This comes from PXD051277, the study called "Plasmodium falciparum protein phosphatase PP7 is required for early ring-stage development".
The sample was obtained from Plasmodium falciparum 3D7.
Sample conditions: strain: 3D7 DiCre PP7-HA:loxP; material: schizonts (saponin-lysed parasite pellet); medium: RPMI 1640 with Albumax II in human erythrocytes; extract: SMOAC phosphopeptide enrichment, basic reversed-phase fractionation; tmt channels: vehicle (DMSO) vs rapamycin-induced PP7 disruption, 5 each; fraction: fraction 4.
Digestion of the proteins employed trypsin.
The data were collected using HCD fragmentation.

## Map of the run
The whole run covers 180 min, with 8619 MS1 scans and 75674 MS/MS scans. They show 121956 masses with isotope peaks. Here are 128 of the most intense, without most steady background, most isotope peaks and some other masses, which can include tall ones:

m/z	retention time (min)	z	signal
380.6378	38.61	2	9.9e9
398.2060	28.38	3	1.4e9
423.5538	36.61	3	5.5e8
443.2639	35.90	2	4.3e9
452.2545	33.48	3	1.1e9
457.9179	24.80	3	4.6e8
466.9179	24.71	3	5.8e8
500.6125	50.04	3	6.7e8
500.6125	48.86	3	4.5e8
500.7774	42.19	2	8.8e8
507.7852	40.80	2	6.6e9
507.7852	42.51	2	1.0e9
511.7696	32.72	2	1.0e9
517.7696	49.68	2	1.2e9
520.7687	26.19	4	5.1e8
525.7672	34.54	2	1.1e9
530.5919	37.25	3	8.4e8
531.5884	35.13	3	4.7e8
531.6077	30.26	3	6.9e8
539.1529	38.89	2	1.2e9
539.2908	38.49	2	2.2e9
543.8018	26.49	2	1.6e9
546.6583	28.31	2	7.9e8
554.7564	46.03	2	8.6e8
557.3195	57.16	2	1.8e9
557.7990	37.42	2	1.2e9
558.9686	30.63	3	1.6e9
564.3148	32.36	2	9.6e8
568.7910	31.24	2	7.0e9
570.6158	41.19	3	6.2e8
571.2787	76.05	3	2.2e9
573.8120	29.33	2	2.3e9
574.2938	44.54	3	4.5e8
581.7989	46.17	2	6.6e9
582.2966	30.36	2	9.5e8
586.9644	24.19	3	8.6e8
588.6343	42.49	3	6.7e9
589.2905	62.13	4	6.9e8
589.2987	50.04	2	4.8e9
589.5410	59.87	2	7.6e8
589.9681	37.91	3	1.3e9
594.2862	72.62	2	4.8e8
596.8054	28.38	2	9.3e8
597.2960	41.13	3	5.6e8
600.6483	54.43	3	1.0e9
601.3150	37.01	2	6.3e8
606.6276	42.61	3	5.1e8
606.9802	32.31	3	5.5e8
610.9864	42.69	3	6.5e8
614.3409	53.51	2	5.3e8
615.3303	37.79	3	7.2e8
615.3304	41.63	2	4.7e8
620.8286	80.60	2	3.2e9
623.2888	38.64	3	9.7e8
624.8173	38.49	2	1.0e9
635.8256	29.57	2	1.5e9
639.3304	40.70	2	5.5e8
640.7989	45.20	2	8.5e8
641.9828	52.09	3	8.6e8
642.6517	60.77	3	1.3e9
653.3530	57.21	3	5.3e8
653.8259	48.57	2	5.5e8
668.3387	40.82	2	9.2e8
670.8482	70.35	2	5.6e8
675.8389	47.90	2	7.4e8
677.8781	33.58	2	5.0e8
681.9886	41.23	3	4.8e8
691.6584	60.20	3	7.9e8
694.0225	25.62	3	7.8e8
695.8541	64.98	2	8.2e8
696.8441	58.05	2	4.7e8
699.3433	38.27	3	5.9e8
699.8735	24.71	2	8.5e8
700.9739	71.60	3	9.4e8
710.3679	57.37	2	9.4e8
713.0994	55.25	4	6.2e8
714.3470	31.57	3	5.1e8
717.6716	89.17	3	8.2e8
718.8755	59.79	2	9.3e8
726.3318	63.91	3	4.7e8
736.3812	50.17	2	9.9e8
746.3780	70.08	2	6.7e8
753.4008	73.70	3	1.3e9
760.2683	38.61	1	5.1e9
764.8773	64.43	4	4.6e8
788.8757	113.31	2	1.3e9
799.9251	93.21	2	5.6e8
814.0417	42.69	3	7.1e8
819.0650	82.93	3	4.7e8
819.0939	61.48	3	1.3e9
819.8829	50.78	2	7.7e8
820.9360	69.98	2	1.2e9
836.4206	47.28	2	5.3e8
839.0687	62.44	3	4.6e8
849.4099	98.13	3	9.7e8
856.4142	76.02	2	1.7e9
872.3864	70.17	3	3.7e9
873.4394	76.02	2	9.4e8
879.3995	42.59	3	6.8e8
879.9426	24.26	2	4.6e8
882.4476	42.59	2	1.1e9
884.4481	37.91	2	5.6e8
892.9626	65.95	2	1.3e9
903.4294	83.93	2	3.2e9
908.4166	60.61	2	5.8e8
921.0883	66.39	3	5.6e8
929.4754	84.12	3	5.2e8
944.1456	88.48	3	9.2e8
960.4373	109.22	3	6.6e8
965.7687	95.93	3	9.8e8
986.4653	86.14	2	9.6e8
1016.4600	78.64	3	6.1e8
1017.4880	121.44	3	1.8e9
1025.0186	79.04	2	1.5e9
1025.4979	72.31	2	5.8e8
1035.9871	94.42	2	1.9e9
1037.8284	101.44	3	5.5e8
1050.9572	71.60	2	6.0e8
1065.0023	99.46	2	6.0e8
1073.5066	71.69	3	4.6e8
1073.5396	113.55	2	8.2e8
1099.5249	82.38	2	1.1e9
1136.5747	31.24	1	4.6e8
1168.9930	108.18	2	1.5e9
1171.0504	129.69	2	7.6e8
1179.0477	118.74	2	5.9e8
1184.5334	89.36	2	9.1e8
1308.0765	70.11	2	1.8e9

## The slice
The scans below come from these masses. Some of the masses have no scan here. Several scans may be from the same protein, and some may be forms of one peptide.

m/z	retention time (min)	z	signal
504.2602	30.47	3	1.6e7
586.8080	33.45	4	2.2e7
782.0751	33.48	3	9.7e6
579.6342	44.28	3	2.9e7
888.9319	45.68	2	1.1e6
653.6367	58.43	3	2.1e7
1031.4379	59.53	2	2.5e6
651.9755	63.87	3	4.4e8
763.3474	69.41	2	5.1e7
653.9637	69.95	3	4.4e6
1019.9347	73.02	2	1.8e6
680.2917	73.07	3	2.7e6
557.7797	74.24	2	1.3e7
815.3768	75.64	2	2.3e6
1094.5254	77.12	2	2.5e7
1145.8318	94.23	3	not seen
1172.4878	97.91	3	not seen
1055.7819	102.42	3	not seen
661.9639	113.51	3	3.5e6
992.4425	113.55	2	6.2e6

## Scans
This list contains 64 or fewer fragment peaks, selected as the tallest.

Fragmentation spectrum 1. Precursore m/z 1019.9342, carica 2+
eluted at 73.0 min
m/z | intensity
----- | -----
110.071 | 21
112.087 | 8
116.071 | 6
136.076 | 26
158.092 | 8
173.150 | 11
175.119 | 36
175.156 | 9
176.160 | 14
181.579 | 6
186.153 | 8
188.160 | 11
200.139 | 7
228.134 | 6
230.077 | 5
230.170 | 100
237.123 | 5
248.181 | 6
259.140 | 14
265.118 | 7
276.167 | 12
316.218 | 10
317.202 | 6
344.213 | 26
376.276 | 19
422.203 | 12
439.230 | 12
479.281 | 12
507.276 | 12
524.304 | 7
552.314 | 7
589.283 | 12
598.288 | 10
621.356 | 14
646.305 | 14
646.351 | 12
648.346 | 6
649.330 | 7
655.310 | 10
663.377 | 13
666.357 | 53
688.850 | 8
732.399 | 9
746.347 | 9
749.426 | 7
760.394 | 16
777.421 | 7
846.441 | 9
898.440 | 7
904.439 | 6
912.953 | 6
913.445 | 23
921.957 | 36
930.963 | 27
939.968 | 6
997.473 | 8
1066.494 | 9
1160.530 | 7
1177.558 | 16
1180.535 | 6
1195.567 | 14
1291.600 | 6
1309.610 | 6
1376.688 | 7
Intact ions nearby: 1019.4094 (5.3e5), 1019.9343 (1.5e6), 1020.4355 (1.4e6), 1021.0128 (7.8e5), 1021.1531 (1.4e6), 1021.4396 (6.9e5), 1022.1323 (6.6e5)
Interpreted peaks:
175.119	y1 +R
276.167	y2 +T
439.230	y3 +Y
552.314	y4 +I
666.357	y5 +N
344.213	b1 +[TMT6plex]-N
507.276	b2 +Y
663.377	b3 +R
777.421	b4 +N
158.092	y1-NH3
259.140	y2-NH3
422.203	y3-NH3
648.346	y5-H2O
649.330	y5-NH3
997.473	y8-H3PO4
646.351	b3-NH3
760.394	b4-NH3
846.441	b5-H3PO4
316.218	a1
479.281	a2
749.426	a4
112.087	immonium R-NH3
136.076	immonium Y
230.170	tag ion
Best hit: [TMT6plex]-NYRNS[Phospho]S[Phospho]FDNIYTR
Match confidence: 99%

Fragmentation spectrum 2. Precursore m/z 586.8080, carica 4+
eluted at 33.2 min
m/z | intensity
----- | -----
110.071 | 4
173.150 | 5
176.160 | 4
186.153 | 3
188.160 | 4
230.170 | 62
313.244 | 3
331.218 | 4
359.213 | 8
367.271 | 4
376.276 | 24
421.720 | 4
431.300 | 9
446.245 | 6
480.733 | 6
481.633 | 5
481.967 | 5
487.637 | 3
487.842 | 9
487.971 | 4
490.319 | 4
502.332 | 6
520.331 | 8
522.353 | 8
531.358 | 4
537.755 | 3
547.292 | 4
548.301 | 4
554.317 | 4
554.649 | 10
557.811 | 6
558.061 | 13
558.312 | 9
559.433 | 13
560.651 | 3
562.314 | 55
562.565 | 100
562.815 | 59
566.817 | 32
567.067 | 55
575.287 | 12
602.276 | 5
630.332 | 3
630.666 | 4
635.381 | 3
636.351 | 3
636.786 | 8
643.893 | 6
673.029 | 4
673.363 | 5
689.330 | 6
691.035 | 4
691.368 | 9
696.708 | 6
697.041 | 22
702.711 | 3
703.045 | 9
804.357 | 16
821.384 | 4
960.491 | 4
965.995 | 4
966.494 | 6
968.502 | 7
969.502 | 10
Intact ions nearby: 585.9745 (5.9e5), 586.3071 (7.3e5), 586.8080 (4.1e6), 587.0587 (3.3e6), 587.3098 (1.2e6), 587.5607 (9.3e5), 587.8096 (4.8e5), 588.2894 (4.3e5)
Interpreted peaks:
376.276	y1 +K[TMT6plex]
367.271	y2++ +K[TMT6plex]
431.300	y3++ +Q
487.842	y4++ +I
359.213	b1 +[TMT6plex]-E
446.245	b2 +S
575.287	b3 +E
689.330	b4 +N
804.357	b5 +D
480.733	b6++ +R
537.755	b7++ +N
602.276	b8++ +E
522.353	y5-H3PO4++
643.893	y7-H3PO4++
636.786	b9-H3PO4++
331.218	a1
547.292	a3
562.314	precursor-H3PO4++++
230.170	tag ion
562.565	precursor-H3PO4++++ isotope
562.815	precursor-H3PO4++++ 2nd isotope
Best hit: [TMT6plex]-ESENDRNES[Phospho]IQK[TMT6plex]K[TMT6plex]
Match confidence: 99%

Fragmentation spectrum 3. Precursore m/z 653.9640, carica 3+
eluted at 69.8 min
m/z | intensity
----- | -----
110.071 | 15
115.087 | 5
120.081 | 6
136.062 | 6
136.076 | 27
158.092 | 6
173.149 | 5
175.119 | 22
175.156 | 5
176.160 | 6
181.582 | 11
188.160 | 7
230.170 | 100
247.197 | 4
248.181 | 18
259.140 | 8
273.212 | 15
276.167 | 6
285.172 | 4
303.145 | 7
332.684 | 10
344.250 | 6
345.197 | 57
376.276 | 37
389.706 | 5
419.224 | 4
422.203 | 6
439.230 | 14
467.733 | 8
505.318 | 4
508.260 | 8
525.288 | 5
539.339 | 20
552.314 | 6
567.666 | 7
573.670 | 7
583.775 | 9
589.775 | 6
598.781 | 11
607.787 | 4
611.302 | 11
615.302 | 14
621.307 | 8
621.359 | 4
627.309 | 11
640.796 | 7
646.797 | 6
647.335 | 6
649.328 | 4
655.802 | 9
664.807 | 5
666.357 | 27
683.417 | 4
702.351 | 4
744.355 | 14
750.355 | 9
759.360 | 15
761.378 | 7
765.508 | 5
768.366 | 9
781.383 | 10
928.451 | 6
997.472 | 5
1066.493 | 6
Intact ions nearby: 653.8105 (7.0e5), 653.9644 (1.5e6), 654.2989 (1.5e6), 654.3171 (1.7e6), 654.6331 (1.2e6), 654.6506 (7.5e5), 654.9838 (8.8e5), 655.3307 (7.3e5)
Against scan 1, this peptide measures about 78.98 Da lighter. Recurring here: scan 1's y1, y2, y3, y4 and y5.
Interpreted peaks:
175.119	y1 +R
276.167	y2 +T
439.230	y3 +Y
552.314	y4 +I
666.357	y5 +N
781.383	y6 +D
928.451	y7 +F
345.197	b1 +[TMT6plex]-N[Deamidated]
158.092	y1-NH3
259.140	y2-NH3
422.203	y3-NH3
649.328	y5-NH3
997.472	y8-H2O
621.307	precursor-H3PO4+++
120.081	immonium F
136.076	immonium Y
230.170	tag ion
Best hit: [TMT6plex]-N[Deamidated]Y[Phospho]RNSSFDNIYTR
Match confidence: 85%
Competing matches: another sequence or form (prob. 15%)

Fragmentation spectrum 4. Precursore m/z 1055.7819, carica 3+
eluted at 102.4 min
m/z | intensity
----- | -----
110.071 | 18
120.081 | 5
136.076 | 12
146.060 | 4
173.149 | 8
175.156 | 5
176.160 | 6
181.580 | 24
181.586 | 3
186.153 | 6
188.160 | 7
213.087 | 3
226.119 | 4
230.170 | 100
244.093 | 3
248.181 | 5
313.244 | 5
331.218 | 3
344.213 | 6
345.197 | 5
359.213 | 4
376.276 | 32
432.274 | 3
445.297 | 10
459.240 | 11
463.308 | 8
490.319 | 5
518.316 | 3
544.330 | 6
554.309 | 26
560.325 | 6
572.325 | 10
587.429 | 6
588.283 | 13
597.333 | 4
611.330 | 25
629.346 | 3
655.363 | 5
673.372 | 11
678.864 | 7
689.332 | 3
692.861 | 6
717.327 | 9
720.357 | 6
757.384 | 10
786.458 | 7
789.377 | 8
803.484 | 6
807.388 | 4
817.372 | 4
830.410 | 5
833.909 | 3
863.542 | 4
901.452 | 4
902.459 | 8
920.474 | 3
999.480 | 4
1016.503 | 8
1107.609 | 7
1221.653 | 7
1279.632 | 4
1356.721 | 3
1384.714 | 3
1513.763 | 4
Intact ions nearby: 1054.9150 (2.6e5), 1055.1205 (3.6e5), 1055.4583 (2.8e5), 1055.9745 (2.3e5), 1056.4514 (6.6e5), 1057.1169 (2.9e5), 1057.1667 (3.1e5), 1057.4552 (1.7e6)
Interpreted peaks:
376.276	y1 +K[TMT6plex]
587.429	b1 +[TMT6plex]-K[TMT6plex]
863.542	b3 +FE
432.274	b3++
1107.609	b5 +ED
554.309	b5++
1221.653	b6 +N
611.330	b6++
1384.714	b7 +Y
692.861	b7++
1513.763	b8 +E
757.384	b8++
445.297	y2-H3PO4
560.325	y3-H3PO4
720.357	y4-H3PO4
807.388	y5-H3PO4
920.474	y6-H3PO4
1356.721	a7
120.081	immonium F
136.076	immonium Y
230.170	tag ion
Best hit: [TMT6plex]-K[TMT6plex]FEEDNYETS[Phospho]T[Phospho]ANISC[Carbamidomethyl]DS[Phospho]K[TMT6plex]
Match confidence: 25%
Competing matches: [TMT6plex]-K[TMT6plex]FEEDNYET[Phospho]S[Phospho]TANISC[Carbamidomethyl]DS[Phospho]K[TMT6plex] (prob. 25%); [TMT6plex]-K[TMT6plex]FEEDNYET[Phospho]ST[Phospho]ANISC[Carbamidomethyl]DS[Phospho]K[TMT6plex] (prob. 20%); [TMT6plex]-K[TMT6plex]FEEDNYETS[Phospho]T[Phospho]ANIS[Phospho]C[Carbamidomethyl]DSK[TMT6plex] (prob. 10%); another sequence or form (prob. 20%)

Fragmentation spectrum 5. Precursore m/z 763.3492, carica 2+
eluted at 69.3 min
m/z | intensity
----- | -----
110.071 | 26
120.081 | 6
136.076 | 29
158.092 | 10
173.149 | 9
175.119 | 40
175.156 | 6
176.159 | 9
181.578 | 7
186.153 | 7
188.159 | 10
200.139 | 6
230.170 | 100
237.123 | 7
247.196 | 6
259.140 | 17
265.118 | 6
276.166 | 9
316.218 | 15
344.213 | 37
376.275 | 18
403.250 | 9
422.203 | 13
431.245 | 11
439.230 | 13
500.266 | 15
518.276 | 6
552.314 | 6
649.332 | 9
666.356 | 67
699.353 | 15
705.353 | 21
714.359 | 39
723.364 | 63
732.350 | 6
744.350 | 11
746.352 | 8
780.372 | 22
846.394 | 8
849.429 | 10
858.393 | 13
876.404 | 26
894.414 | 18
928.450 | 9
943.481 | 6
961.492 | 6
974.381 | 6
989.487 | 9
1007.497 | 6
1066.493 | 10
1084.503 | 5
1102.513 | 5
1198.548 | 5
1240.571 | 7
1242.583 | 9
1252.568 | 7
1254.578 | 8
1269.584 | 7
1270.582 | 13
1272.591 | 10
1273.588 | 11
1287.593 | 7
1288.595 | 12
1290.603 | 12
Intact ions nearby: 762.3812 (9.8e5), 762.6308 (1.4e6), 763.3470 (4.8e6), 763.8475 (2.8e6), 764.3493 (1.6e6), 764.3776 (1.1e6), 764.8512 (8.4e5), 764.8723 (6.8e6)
Against scan 1, the neutral mass is about 513.17 Da lighter. Recurring here: that scan's b1, y1, y2, y3, y4 and y5.
Interpreted peaks:
175.119	y1 +R
276.166	y2 +T
439.230	y3 +Y
552.314	y4 +I
666.356	y5 +N
928.450	y7 +FD
344.213	b1 +[TMT6plex]-N
431.245	b2 +S
974.381	b6
158.092	y1-NH3
259.140	y2-NH3
422.203	y3-NH3
649.332	y5-NH3
1084.503	y9-H3PO4
500.266	b3-H3PO4
876.404	b6-H3PO4
989.487	b7-H3PO4
316.218	a1
403.250	a2
714.359	precursor-H3PO4++
237.123	int YT-CO
265.118	int YT
120.081	immonium F
136.076	immonium Y
230.170	tag ion
Best hit: [TMT6plex]-NSS[Phospho]FDNIYTR
Match confidence: 98%

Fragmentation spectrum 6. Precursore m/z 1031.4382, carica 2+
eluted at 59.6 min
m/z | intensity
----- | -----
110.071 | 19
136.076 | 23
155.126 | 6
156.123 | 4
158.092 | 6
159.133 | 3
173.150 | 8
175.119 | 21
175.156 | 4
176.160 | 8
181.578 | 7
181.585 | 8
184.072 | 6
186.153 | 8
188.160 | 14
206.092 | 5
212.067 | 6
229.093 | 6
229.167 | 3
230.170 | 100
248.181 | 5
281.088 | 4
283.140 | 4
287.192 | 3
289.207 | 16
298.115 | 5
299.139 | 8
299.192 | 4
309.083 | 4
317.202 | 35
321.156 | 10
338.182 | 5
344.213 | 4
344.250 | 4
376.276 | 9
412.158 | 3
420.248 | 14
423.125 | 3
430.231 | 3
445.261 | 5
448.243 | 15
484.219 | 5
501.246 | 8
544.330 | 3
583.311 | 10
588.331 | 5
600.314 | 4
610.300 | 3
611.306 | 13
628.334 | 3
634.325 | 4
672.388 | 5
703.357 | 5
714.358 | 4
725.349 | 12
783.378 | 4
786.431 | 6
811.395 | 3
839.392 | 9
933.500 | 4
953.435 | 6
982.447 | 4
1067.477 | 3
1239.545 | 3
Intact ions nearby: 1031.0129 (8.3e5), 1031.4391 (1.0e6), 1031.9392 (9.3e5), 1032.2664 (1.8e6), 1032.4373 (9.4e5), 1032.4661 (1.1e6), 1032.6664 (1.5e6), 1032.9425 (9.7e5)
Interpreted peaks:
175.119	y1 +R
338.182	y2 +Y
501.246	y3 +Y
600.314	y4 +V
714.358	y5 +N
317.202	b1 +[TMT6plex]-S
448.243	b2 +M
611.306	b3 +Y
725.349	b4 +N
839.392	b5 +N
953.435	b6 +N
1067.477	b7 +N
158.092	y1-NH3
321.156	y2-NH3
484.219	y3-NH3
783.378	y6-H3PO4
1239.545	y10-H3PO4
430.231	b2-H2O
289.207	a1
420.248	a2
583.311	a3
811.395	a5
982.447	precursor-H3PO4++
229.093	int NN
136.076	immonium Y
230.170	tag ion
Best hit: [TMT6plex]-SMYNNNNNS[Phospho]NVYYR
Match confidence: 99%

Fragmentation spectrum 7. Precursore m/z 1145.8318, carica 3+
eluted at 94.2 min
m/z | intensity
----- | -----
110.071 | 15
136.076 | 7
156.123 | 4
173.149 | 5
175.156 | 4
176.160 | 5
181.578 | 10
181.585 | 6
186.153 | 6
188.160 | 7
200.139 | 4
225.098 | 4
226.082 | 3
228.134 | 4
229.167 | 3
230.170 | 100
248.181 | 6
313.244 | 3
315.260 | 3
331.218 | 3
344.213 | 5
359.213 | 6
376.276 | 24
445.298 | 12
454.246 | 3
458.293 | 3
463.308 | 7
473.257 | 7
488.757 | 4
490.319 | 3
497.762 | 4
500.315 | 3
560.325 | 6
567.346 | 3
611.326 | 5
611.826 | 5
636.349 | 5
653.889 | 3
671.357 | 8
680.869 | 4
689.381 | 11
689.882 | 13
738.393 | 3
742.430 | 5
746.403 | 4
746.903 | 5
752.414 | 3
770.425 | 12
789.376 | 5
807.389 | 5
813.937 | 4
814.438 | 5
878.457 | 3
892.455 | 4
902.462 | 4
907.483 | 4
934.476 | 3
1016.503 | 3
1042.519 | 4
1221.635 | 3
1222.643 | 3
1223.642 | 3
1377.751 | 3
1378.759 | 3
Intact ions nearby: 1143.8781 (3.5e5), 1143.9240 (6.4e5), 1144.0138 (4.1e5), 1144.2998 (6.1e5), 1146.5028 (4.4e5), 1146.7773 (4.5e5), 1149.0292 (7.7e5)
Interpreted peaks:
376.276	y1 +K[TMT6plex]
463.308	y2 +S
344.213	b1 +[TMT6plex]-N
500.315	b2 +R
567.346	b5++ +K[TMT6plex]FE
1377.751	b7 +ED
689.381	b7++
746.403	b8++ +N
892.455	b10++ +YE
445.298	y2-H2O
560.325	y3-H2O
807.389	y5-H3PO4
680.869	b7-NH3++
136.076	immonium Y
230.170	tag ion
689.882	b7++ isotope
746.903	b8++ isotope
1378.759	b7 isotope
Best hit: [TMT6plex]-NRK[TMT6plex]FEEDNYETS[Phospho]T[Phospho]ANIS[Phospho]C[Carbamidomethyl]DSK[TMT6plex]
Match confidence: 20%
Competing matches: [TMT6plex]-NRK[TMT6plex]FEEDNYET[Phospho]S[Phospho]TANIS[Phospho]C[Carbamidomethyl]DSK[TMT6plex] (prob. 15%); [TMT6plex]-NRK[TMT6plex]FEEDNYETS[Phospho]T[Phospho]ANISC[Carbamidomethyl]DS[Phospho]K[TMT6plex] (prob. 10%); [TMT6plex]-NRK[TMT6plex]FEEDNYET[Phospho]ST[Phospho]ANIS[Phospho]C[Carbamidomethyl]DSK[TMT6plex] (prob. 10%); another sequence or form (prob. 45%)

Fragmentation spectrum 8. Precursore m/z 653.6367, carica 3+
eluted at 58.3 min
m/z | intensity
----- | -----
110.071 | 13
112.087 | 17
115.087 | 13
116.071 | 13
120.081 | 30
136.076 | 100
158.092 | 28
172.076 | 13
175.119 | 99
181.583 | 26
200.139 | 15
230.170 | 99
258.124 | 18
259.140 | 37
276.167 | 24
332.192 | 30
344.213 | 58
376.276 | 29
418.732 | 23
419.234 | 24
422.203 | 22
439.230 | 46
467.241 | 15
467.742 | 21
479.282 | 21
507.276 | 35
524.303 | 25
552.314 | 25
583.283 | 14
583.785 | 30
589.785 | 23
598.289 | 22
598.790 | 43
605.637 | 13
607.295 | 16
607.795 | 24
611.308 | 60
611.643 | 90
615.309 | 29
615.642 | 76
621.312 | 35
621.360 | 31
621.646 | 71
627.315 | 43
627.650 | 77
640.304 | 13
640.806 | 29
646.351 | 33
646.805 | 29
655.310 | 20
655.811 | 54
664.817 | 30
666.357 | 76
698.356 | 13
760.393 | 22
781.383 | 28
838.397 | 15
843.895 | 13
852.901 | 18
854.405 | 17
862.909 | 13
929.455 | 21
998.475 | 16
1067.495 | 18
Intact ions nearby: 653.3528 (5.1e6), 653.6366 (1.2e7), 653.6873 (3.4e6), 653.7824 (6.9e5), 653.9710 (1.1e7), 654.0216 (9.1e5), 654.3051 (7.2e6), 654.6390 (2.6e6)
Compared with scan 1, this peptide measures about 79.97 Da lighter. The peaks in common include scan 1's b1, b2, y1, y2, y3, y4 and y5.
Interpreted peaks:
175.119	y1 +R
276.167	y2 +T
439.230	y3 +Y
552.314	y4 +I
666.357	y5 +N
781.383	y6 +D
344.213	b1 +[TMT6plex]-N
507.276	b2 +Y
332.192	b3++ +R
158.092	y1-NH3
259.140	y2-NH3
422.203	y3-NH3
646.351	b3-NH3
760.393	b4-NH3
467.241	b6-H3PO4++
598.289	b8-H3PO4++
655.310	b9-H3PO4++
479.282	a2
112.087	immonium R-NH3
120.081	immonium F
136.076	immonium Y
230.170	tag ion
Best hit: [TMT6plex]-NYRNSS[Phospho]FDNIYTR
Match confidence: 75%
Competing matches: [TMT6plex]-NYRNS[Phospho]SFDNIYTR (prob. 25%)

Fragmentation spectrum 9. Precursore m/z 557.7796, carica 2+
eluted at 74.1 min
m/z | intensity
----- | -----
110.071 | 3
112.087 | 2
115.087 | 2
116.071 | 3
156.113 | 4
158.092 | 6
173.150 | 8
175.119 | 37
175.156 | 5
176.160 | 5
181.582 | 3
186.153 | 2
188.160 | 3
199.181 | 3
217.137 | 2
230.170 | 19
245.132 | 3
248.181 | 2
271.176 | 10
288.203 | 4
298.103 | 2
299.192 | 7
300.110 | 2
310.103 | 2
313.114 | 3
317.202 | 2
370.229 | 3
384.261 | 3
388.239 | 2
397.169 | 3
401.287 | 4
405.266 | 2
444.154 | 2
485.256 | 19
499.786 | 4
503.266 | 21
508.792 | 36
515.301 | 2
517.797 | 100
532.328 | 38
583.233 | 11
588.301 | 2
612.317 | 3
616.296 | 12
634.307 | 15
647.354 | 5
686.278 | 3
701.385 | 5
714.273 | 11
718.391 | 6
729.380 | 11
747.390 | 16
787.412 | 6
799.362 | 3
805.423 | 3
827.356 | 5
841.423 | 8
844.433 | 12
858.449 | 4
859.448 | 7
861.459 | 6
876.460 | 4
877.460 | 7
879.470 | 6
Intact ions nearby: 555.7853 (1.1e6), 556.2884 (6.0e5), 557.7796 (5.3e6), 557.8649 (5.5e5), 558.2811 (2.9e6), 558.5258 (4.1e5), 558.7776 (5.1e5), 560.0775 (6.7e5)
Interpreted peaks:
175.119	y1 +R
288.203	y2 +I
401.287	y3 +L
532.328	y4 +M
647.354	y5 +D
718.391	y6 +A
397.169	b1 +[TMT6plex]-S[Phospho]
583.233	b3 +AD
714.273	b4 +M
827.356	b5 +L
158.092	y1-NH3
271.176	y2-NH3
384.261	y3-NH3
515.301	y4-NH3
370.229	b2-H3PO4
485.256	b3-H3PO4
616.296	b4-H3PO4
729.380	b5-H3PO4
686.278	a4
799.362	a5
508.792	precursor-H3PO4++
217.137	int ML-CO
245.132	int ML
112.087	immonium R-NH3
230.170	tag ion
Best hit: [TMT6plex]-S[Phospho]ADMLIR
Match confidence: 99%

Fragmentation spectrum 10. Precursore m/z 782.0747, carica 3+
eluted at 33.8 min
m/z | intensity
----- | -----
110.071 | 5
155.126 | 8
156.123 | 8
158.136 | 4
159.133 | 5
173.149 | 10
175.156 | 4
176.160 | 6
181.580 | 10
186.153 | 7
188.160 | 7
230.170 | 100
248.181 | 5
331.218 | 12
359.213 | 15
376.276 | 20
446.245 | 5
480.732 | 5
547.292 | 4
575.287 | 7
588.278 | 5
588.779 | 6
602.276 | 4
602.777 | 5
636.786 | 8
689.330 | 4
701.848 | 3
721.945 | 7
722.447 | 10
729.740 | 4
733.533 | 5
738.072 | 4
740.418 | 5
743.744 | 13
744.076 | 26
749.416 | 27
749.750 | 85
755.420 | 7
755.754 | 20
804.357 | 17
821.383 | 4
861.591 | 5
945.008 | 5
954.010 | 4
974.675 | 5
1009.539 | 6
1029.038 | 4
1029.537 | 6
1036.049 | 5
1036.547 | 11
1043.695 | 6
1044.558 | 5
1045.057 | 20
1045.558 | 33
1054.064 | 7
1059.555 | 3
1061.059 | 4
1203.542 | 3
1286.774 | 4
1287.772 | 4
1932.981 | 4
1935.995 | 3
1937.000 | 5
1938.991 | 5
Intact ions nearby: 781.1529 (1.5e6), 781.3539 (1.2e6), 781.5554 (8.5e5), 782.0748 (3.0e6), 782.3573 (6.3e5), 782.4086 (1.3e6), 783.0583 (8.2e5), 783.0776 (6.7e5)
Same neutral mass as scan 2, at another charge. The peaks in common include that scan's b1, b2, b3, b4, b5, b6++, b8++ and y1.
Interpreted peaks:
376.276	y1 +K[TMT6plex]
733.533	y2 +K[TMT6plex]
861.591	y3 +Q
974.675	y4 +I
359.213	b1 +[TMT6plex]-E
446.245	b2 +S
575.287	b3 +E
689.330	b4 +N
804.357	b5 +D
480.732	b6++ +R
1203.542	b8 +NE
602.276	b8++
1043.695	y5-H3PO4
1286.774	y7-H3PO4
721.945	y8-H3PO4++
636.786	b9-H3PO4++
331.218	a1
547.292	a3
749.416	precursor-H3PO4+++
230.170	tag ion
602.777	b8++ isotope
722.447	y8-H3PO4++ isotope
1287.772	y7-H3PO4 isotope
Best hit: [TMT6plex]-ESENDRNES[Phospho]IQK[TMT6plex]K[TMT6plex]
Match confidence: 99%

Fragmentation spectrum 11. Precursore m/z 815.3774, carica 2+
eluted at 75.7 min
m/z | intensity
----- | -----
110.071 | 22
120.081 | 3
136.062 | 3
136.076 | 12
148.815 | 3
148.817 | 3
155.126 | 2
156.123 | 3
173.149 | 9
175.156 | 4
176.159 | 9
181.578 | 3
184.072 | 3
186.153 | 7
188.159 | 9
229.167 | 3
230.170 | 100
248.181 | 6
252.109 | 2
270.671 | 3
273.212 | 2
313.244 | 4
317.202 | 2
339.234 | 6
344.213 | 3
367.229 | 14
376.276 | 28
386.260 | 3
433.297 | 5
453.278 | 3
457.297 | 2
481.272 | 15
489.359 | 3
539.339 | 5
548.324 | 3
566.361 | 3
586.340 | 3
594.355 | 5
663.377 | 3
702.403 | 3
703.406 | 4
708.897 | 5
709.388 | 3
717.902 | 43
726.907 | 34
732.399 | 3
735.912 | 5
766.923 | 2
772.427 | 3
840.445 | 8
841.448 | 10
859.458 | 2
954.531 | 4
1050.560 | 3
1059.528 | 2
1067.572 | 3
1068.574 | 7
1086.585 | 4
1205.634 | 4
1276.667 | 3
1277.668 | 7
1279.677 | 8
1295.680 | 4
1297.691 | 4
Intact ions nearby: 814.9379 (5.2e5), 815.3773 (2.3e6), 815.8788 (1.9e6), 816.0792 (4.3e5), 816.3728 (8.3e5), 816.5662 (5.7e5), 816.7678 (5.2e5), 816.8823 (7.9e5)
Interpreted peaks:
376.276	y1 +K[TMT6plex]
539.339	y2 +Y
702.403	y3 +Y
367.229	b1 +[TMT6plex]-H
481.272	b2 +N
594.355	b3 +I
663.377	b4-H3PO4
339.234	a1
453.278	a2
566.361	a3
110.071	immonium H
136.076	immonium Y
230.170	tag ion
Best hit: [TMT6plex]-HNIS[Phospho]S[Phospho]YYK[TMT6plex]
Match confidence: 90%
Competing matches: [TMT6plex]-HNIS[Phospho]SY[Phospho]YK[TMT6plex] (prob. 5%)

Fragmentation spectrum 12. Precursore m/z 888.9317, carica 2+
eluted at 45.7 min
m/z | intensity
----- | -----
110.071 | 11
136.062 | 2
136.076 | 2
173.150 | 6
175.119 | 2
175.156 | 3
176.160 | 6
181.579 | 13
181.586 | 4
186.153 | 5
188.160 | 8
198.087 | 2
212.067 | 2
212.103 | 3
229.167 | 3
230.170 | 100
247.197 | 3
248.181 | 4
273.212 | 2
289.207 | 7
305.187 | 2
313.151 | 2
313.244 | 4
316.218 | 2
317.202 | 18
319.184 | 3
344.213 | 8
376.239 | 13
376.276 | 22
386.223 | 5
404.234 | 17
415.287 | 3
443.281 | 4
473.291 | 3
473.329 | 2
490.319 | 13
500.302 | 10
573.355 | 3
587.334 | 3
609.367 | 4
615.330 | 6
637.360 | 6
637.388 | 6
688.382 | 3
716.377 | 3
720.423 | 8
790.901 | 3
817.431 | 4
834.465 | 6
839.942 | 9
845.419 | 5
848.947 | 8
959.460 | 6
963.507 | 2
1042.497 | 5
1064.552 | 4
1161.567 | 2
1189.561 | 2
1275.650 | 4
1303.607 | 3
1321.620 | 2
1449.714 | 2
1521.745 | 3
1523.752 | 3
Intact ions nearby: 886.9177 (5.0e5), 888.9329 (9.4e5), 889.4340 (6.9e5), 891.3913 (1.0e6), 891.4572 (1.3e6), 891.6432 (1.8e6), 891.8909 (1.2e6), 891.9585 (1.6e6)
Interpreted peaks:
376.276	y1 +K[TMT6plex]
490.319	y2 +N
637.388	y3 +F
317.202	b1 +[TMT6plex]-S
404.234	b2 +S
615.330	b4 +PN
716.377	b5 +T
845.419	b6 +E
959.460	b7 +N
720.423	y4-H3PO4
834.465	y5-H3PO4
963.507	y6-H3PO4
1064.552	y7-H3PO4
1275.650	y9-H3PO4
386.223	b2-H2O
1042.497	b8-H3PO4
1189.561	b9-H3PO4
1303.607	b10-H3PO4
289.207	a1
376.239	a2
473.291	a3
587.334	a4
688.382	a5
839.942	precursor-H3PO4++
313.151	int PNT
230.170	tag ion
Best hit: [TMT6plex]-SSPNTENT[Phospho]FNK[TMT6plex]
Match confidence: 99%

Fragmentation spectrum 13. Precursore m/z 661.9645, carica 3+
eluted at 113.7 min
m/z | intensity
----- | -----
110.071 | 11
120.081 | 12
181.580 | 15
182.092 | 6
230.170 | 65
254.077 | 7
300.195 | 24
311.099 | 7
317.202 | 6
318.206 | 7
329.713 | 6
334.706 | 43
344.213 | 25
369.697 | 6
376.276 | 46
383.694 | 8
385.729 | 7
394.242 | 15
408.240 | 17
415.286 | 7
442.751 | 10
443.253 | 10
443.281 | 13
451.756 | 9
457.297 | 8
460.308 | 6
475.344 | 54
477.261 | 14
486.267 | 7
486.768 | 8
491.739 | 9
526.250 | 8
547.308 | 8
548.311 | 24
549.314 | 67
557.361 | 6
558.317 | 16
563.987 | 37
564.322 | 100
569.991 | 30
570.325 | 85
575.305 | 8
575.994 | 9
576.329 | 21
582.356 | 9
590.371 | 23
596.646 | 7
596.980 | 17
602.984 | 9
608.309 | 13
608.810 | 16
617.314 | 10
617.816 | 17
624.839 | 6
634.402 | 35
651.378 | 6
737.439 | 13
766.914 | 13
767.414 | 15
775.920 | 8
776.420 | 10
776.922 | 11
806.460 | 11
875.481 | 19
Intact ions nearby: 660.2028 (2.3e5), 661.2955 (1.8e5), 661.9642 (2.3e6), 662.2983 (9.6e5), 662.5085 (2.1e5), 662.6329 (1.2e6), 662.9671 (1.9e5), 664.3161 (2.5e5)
Interpreted peaks:
376.276	y1 +K[TMT6plex]
475.344	y2 +V
590.371	y3 +D
737.439	y4 +F
344.213	b1 +[TMT6plex]-N
443.281	b2 +V
300.195	b3++ +R
383.694	b4++ +S[Phospho]
806.460	y5-H3PO4
582.356	b3-NH3
334.706	b4-H3PO4++
408.240	b5-H3PO4++
491.739	b6-H3PO4++
415.286	a2
120.081	immonium F
230.170	tag ion
Best hit: [TMT6plex]-NVRS[Phospho]FS[Phospho]S[Phospho]FDVK[TMT6plex]
Match confidence: 99%

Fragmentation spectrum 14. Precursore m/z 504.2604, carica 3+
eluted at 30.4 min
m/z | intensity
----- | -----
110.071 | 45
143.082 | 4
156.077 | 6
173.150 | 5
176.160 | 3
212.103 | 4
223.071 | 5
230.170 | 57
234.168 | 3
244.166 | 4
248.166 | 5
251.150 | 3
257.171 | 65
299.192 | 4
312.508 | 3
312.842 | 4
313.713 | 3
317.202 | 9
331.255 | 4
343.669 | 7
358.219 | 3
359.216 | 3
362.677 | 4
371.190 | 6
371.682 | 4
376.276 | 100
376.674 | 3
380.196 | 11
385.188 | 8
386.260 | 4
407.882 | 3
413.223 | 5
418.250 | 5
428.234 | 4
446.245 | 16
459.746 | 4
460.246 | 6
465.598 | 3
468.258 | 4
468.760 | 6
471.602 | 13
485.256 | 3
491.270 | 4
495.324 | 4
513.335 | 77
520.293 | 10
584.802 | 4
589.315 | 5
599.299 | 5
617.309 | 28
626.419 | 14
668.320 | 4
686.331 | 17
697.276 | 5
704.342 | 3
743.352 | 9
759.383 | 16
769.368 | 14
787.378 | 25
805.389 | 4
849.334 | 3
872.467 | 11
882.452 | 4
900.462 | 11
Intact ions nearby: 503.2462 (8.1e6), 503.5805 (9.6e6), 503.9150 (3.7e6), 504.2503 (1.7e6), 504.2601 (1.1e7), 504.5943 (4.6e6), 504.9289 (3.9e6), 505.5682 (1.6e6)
Interpreted peaks:
376.276	y1 +K[TMT6plex]
513.335	y2 +H
257.171	y2++
626.419	y3 +L
313.713	y3++
317.202	b1 +[TMT6plex]-S
446.245	b2 +E
617.309	b4 +GN
495.324	y2-H2O
428.234	b2-H2O
485.256	b3-H2O
599.299	b4-H2O
686.331	b5-H3PO4
787.378	b6-H3PO4
900.462	b7-H3PO4
418.250	a2
589.315	a4
471.602	precursor-H3PO4+++
251.150	int LH
110.071	immonium H
230.170	tag ion
Best hit: [TMT6plex]-SEGNS[Phospho]TLHK[TMT6plex]
Match confidence: 70%
Competing matches: [TMT6plex]-SEGNST[Phospho]LHK[TMT6plex] (prob. 25%)

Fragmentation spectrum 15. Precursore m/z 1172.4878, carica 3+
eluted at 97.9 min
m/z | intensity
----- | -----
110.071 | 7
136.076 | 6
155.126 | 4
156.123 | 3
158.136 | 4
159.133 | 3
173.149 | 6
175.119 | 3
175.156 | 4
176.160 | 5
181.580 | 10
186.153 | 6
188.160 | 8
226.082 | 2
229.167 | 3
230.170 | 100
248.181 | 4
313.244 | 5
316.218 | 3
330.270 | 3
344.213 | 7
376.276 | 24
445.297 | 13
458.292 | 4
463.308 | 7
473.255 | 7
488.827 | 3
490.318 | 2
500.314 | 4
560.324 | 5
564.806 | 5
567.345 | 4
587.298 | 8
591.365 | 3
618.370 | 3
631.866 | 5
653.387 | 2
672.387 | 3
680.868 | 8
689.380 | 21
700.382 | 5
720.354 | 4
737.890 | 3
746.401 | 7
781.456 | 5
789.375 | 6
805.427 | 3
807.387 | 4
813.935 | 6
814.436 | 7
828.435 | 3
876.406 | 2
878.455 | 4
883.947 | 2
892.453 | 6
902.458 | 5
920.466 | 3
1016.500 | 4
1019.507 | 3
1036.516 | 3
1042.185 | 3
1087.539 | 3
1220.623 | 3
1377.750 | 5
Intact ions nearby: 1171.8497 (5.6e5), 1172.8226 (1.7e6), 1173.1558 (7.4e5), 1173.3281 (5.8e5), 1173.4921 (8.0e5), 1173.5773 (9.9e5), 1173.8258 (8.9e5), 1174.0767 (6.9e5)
Interpreted peaks:
376.276	y1 +K[TMT6plex]
344.213	b1 +[TMT6plex]-N
500.314	b2 +R
567.345	b5++ +K[TMT6plex]FE
631.866	b6++ +E
1377.750	b7 +D
689.380	b7++
746.401	b8++ +N
892.453	b10++ +YE
445.297	y2-H3PO4
560.324	y3-H3PO4
720.354	y4-H3PO4
807.387	y5-H3PO4
920.466	y6-H3PO4
680.868	b7-NH3++
737.890	b8-NH3++
883.947	b10-NH3++
316.218	a1
136.076	immonium Y
230.170	tag ion
Best hit: [TMT6plex]-NRK[TMT6plex]FEEDNYET[Phospho]S[Phospho]T[Phospho]ANISC[Carbamidomethyl]DS[Phospho]K[TMT6plex]
Match confidence: 75%
Competing matches: [TMT6plex]-NRK[TMT6plex]FEEDNYET[Phospho]S[Phospho]T[Phospho]ANIS[Phospho]C[Carbamidomethyl]DSK[TMT6plex] (prob. 10%); another sequence or form (prob. 15%)

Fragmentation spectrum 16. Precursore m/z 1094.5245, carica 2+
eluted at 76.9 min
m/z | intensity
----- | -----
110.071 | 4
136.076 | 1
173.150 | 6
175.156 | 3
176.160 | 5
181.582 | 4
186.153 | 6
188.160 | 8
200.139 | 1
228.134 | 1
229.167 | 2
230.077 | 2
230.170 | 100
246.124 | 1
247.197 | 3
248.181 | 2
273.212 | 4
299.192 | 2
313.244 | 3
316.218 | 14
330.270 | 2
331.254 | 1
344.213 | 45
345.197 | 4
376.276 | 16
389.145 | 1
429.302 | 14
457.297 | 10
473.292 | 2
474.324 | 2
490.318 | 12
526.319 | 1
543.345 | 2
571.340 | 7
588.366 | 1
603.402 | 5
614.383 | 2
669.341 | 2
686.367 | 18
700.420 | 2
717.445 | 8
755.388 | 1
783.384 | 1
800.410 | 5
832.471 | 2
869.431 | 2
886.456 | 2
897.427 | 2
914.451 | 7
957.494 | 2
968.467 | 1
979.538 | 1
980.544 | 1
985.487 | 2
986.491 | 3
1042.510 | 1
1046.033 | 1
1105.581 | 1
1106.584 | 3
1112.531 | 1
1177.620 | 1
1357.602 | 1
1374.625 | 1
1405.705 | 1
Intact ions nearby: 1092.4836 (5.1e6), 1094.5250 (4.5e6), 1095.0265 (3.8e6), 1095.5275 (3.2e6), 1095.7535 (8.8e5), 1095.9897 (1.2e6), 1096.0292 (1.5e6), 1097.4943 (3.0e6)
Interpreted peaks:
376.276	y1 +K[TMT6plex]
490.318	y2 +N
603.402	y3 +L
717.445	y4 +N
832.471	y5 +D
979.538	y6 +F
344.213	b1 +[TMT6plex]-N
457.297	b2 +I
571.340	b3 +N
686.367	b4 +D
800.410	b5 +N
914.451	b6 +N
985.487	b7 +A
1042.510	b8 +G
473.292	y2-NH3
700.420	y4-NH3
1105.581	y8-H3PO4
669.341	b4-NH3
783.384	b5-NH3
897.427	b6-NH3
968.467	b7-NH3
316.218	a1
429.302	a2
543.345	a3
886.456	a6
957.494	a7
200.139	int IN-CO
228.134	int IN
230.077	int ND
230.170	tag ion
980.544	y6 isotope
Best hit: [TMT6plex]-NINDNNAGS[Phospho]FDNLNK[TMT6plex]
Match confidence: 99%

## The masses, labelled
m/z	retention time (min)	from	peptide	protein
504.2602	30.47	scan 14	[TMT6plex]-SEGNS[Phospho]TLHK[TMT6plex] (site uncertain)	MCA2
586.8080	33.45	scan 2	[TMT6plex]-ESENDRNES[Phospho]IQK[TMT6plex]K[TMT6plex]	MCA2
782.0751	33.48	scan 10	[TMT6plex]-ESENDRNES[Phospho]IQK[TMT6plex]K[TMT6plex]	MCA2
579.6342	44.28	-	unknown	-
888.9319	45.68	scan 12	[TMT6plex]-SSPNTENT[Phospho]FNK[TMT6plex]	MCA2
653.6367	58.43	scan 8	[TMT6plex]-NYRNSS[Phospho]FDNIYTR (site uncertain)	MCA2
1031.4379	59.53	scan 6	[TMT6plex]-SMYNNNNNS[Phospho]NVYYR	MCA2
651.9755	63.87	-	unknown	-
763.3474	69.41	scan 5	[TMT6plex]-NSS[Phospho]FDNIYTR	MCA2
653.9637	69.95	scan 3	[TMT6plex]-N[Deamidated]Y[Phospho]RNSSFDNIYTR	MCA2
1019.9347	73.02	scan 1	[TMT6plex]-NYRNS[Phospho]S[Phospho]FDNIYTR	MCA2
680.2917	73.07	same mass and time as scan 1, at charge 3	[TMT6plex]-NYRNS[Phospho]S[Phospho]FDNIYTR	MCA2
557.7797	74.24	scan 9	[TMT6plex]-S[Phospho]ADMLIR	MCA2
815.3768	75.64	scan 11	[TMT6plex]-HNIS[Phospho]S[Phospho]YYK[TMT6plex] (site uncertain)	MCA2
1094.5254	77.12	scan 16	[TMT6plex]-NINDNNAGS[Phospho]FDNLNK[TMT6plex]	MCA2
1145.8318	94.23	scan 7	[TMT6plex]-NRK[TMT6plex]FEEDNYETS[Phospho]T[Phospho]ANIS[Phospho]C[Carbamidomethyl]DSK[TMT6plex] (only a guess)	MCA2, if the peptide is right
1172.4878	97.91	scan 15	[TMT6plex]-NRK[TMT6plex]FEEDNYET[Phospho]S[Phospho]T[Phospho]ANISC[Carbamidomethyl]DS[Phospho]K[TMT6plex] (site uncertain)	MCA2
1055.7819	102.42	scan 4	[TMT6plex]-K[TMT6plex]FEEDNYETS[Phospho]T[Phospho]ANISC[Carbamidomethyl]DS[Phospho]K[TMT6plex] (only a guess)	MCA2, if the peptide is right
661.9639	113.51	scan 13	[TMT6plex]-NVRS[Phospho]FS[Phospho]S[Phospho]FDVK[TMT6plex]	MCA2
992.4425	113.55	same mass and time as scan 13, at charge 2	[TMT6plex]-NVRS[Phospho]FS[Phospho]S[Phospho]FDVK[TMT6plex]	MCA2

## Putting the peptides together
- Scans 1, 2, 3, 5, 6, 8, 9, 10, 11, 12, 13, 14, 15 and 16: 11 peptides of Metacaspase-2 (MCA2, Q8IL84). These scans cover residues 23-43, 50-62, 79-86, 177-190, 214-220, 239-253, 281-293, 384-394, 461-469 and 554-564 of its 2020 residues. Scans 4 and 7 may belong here too.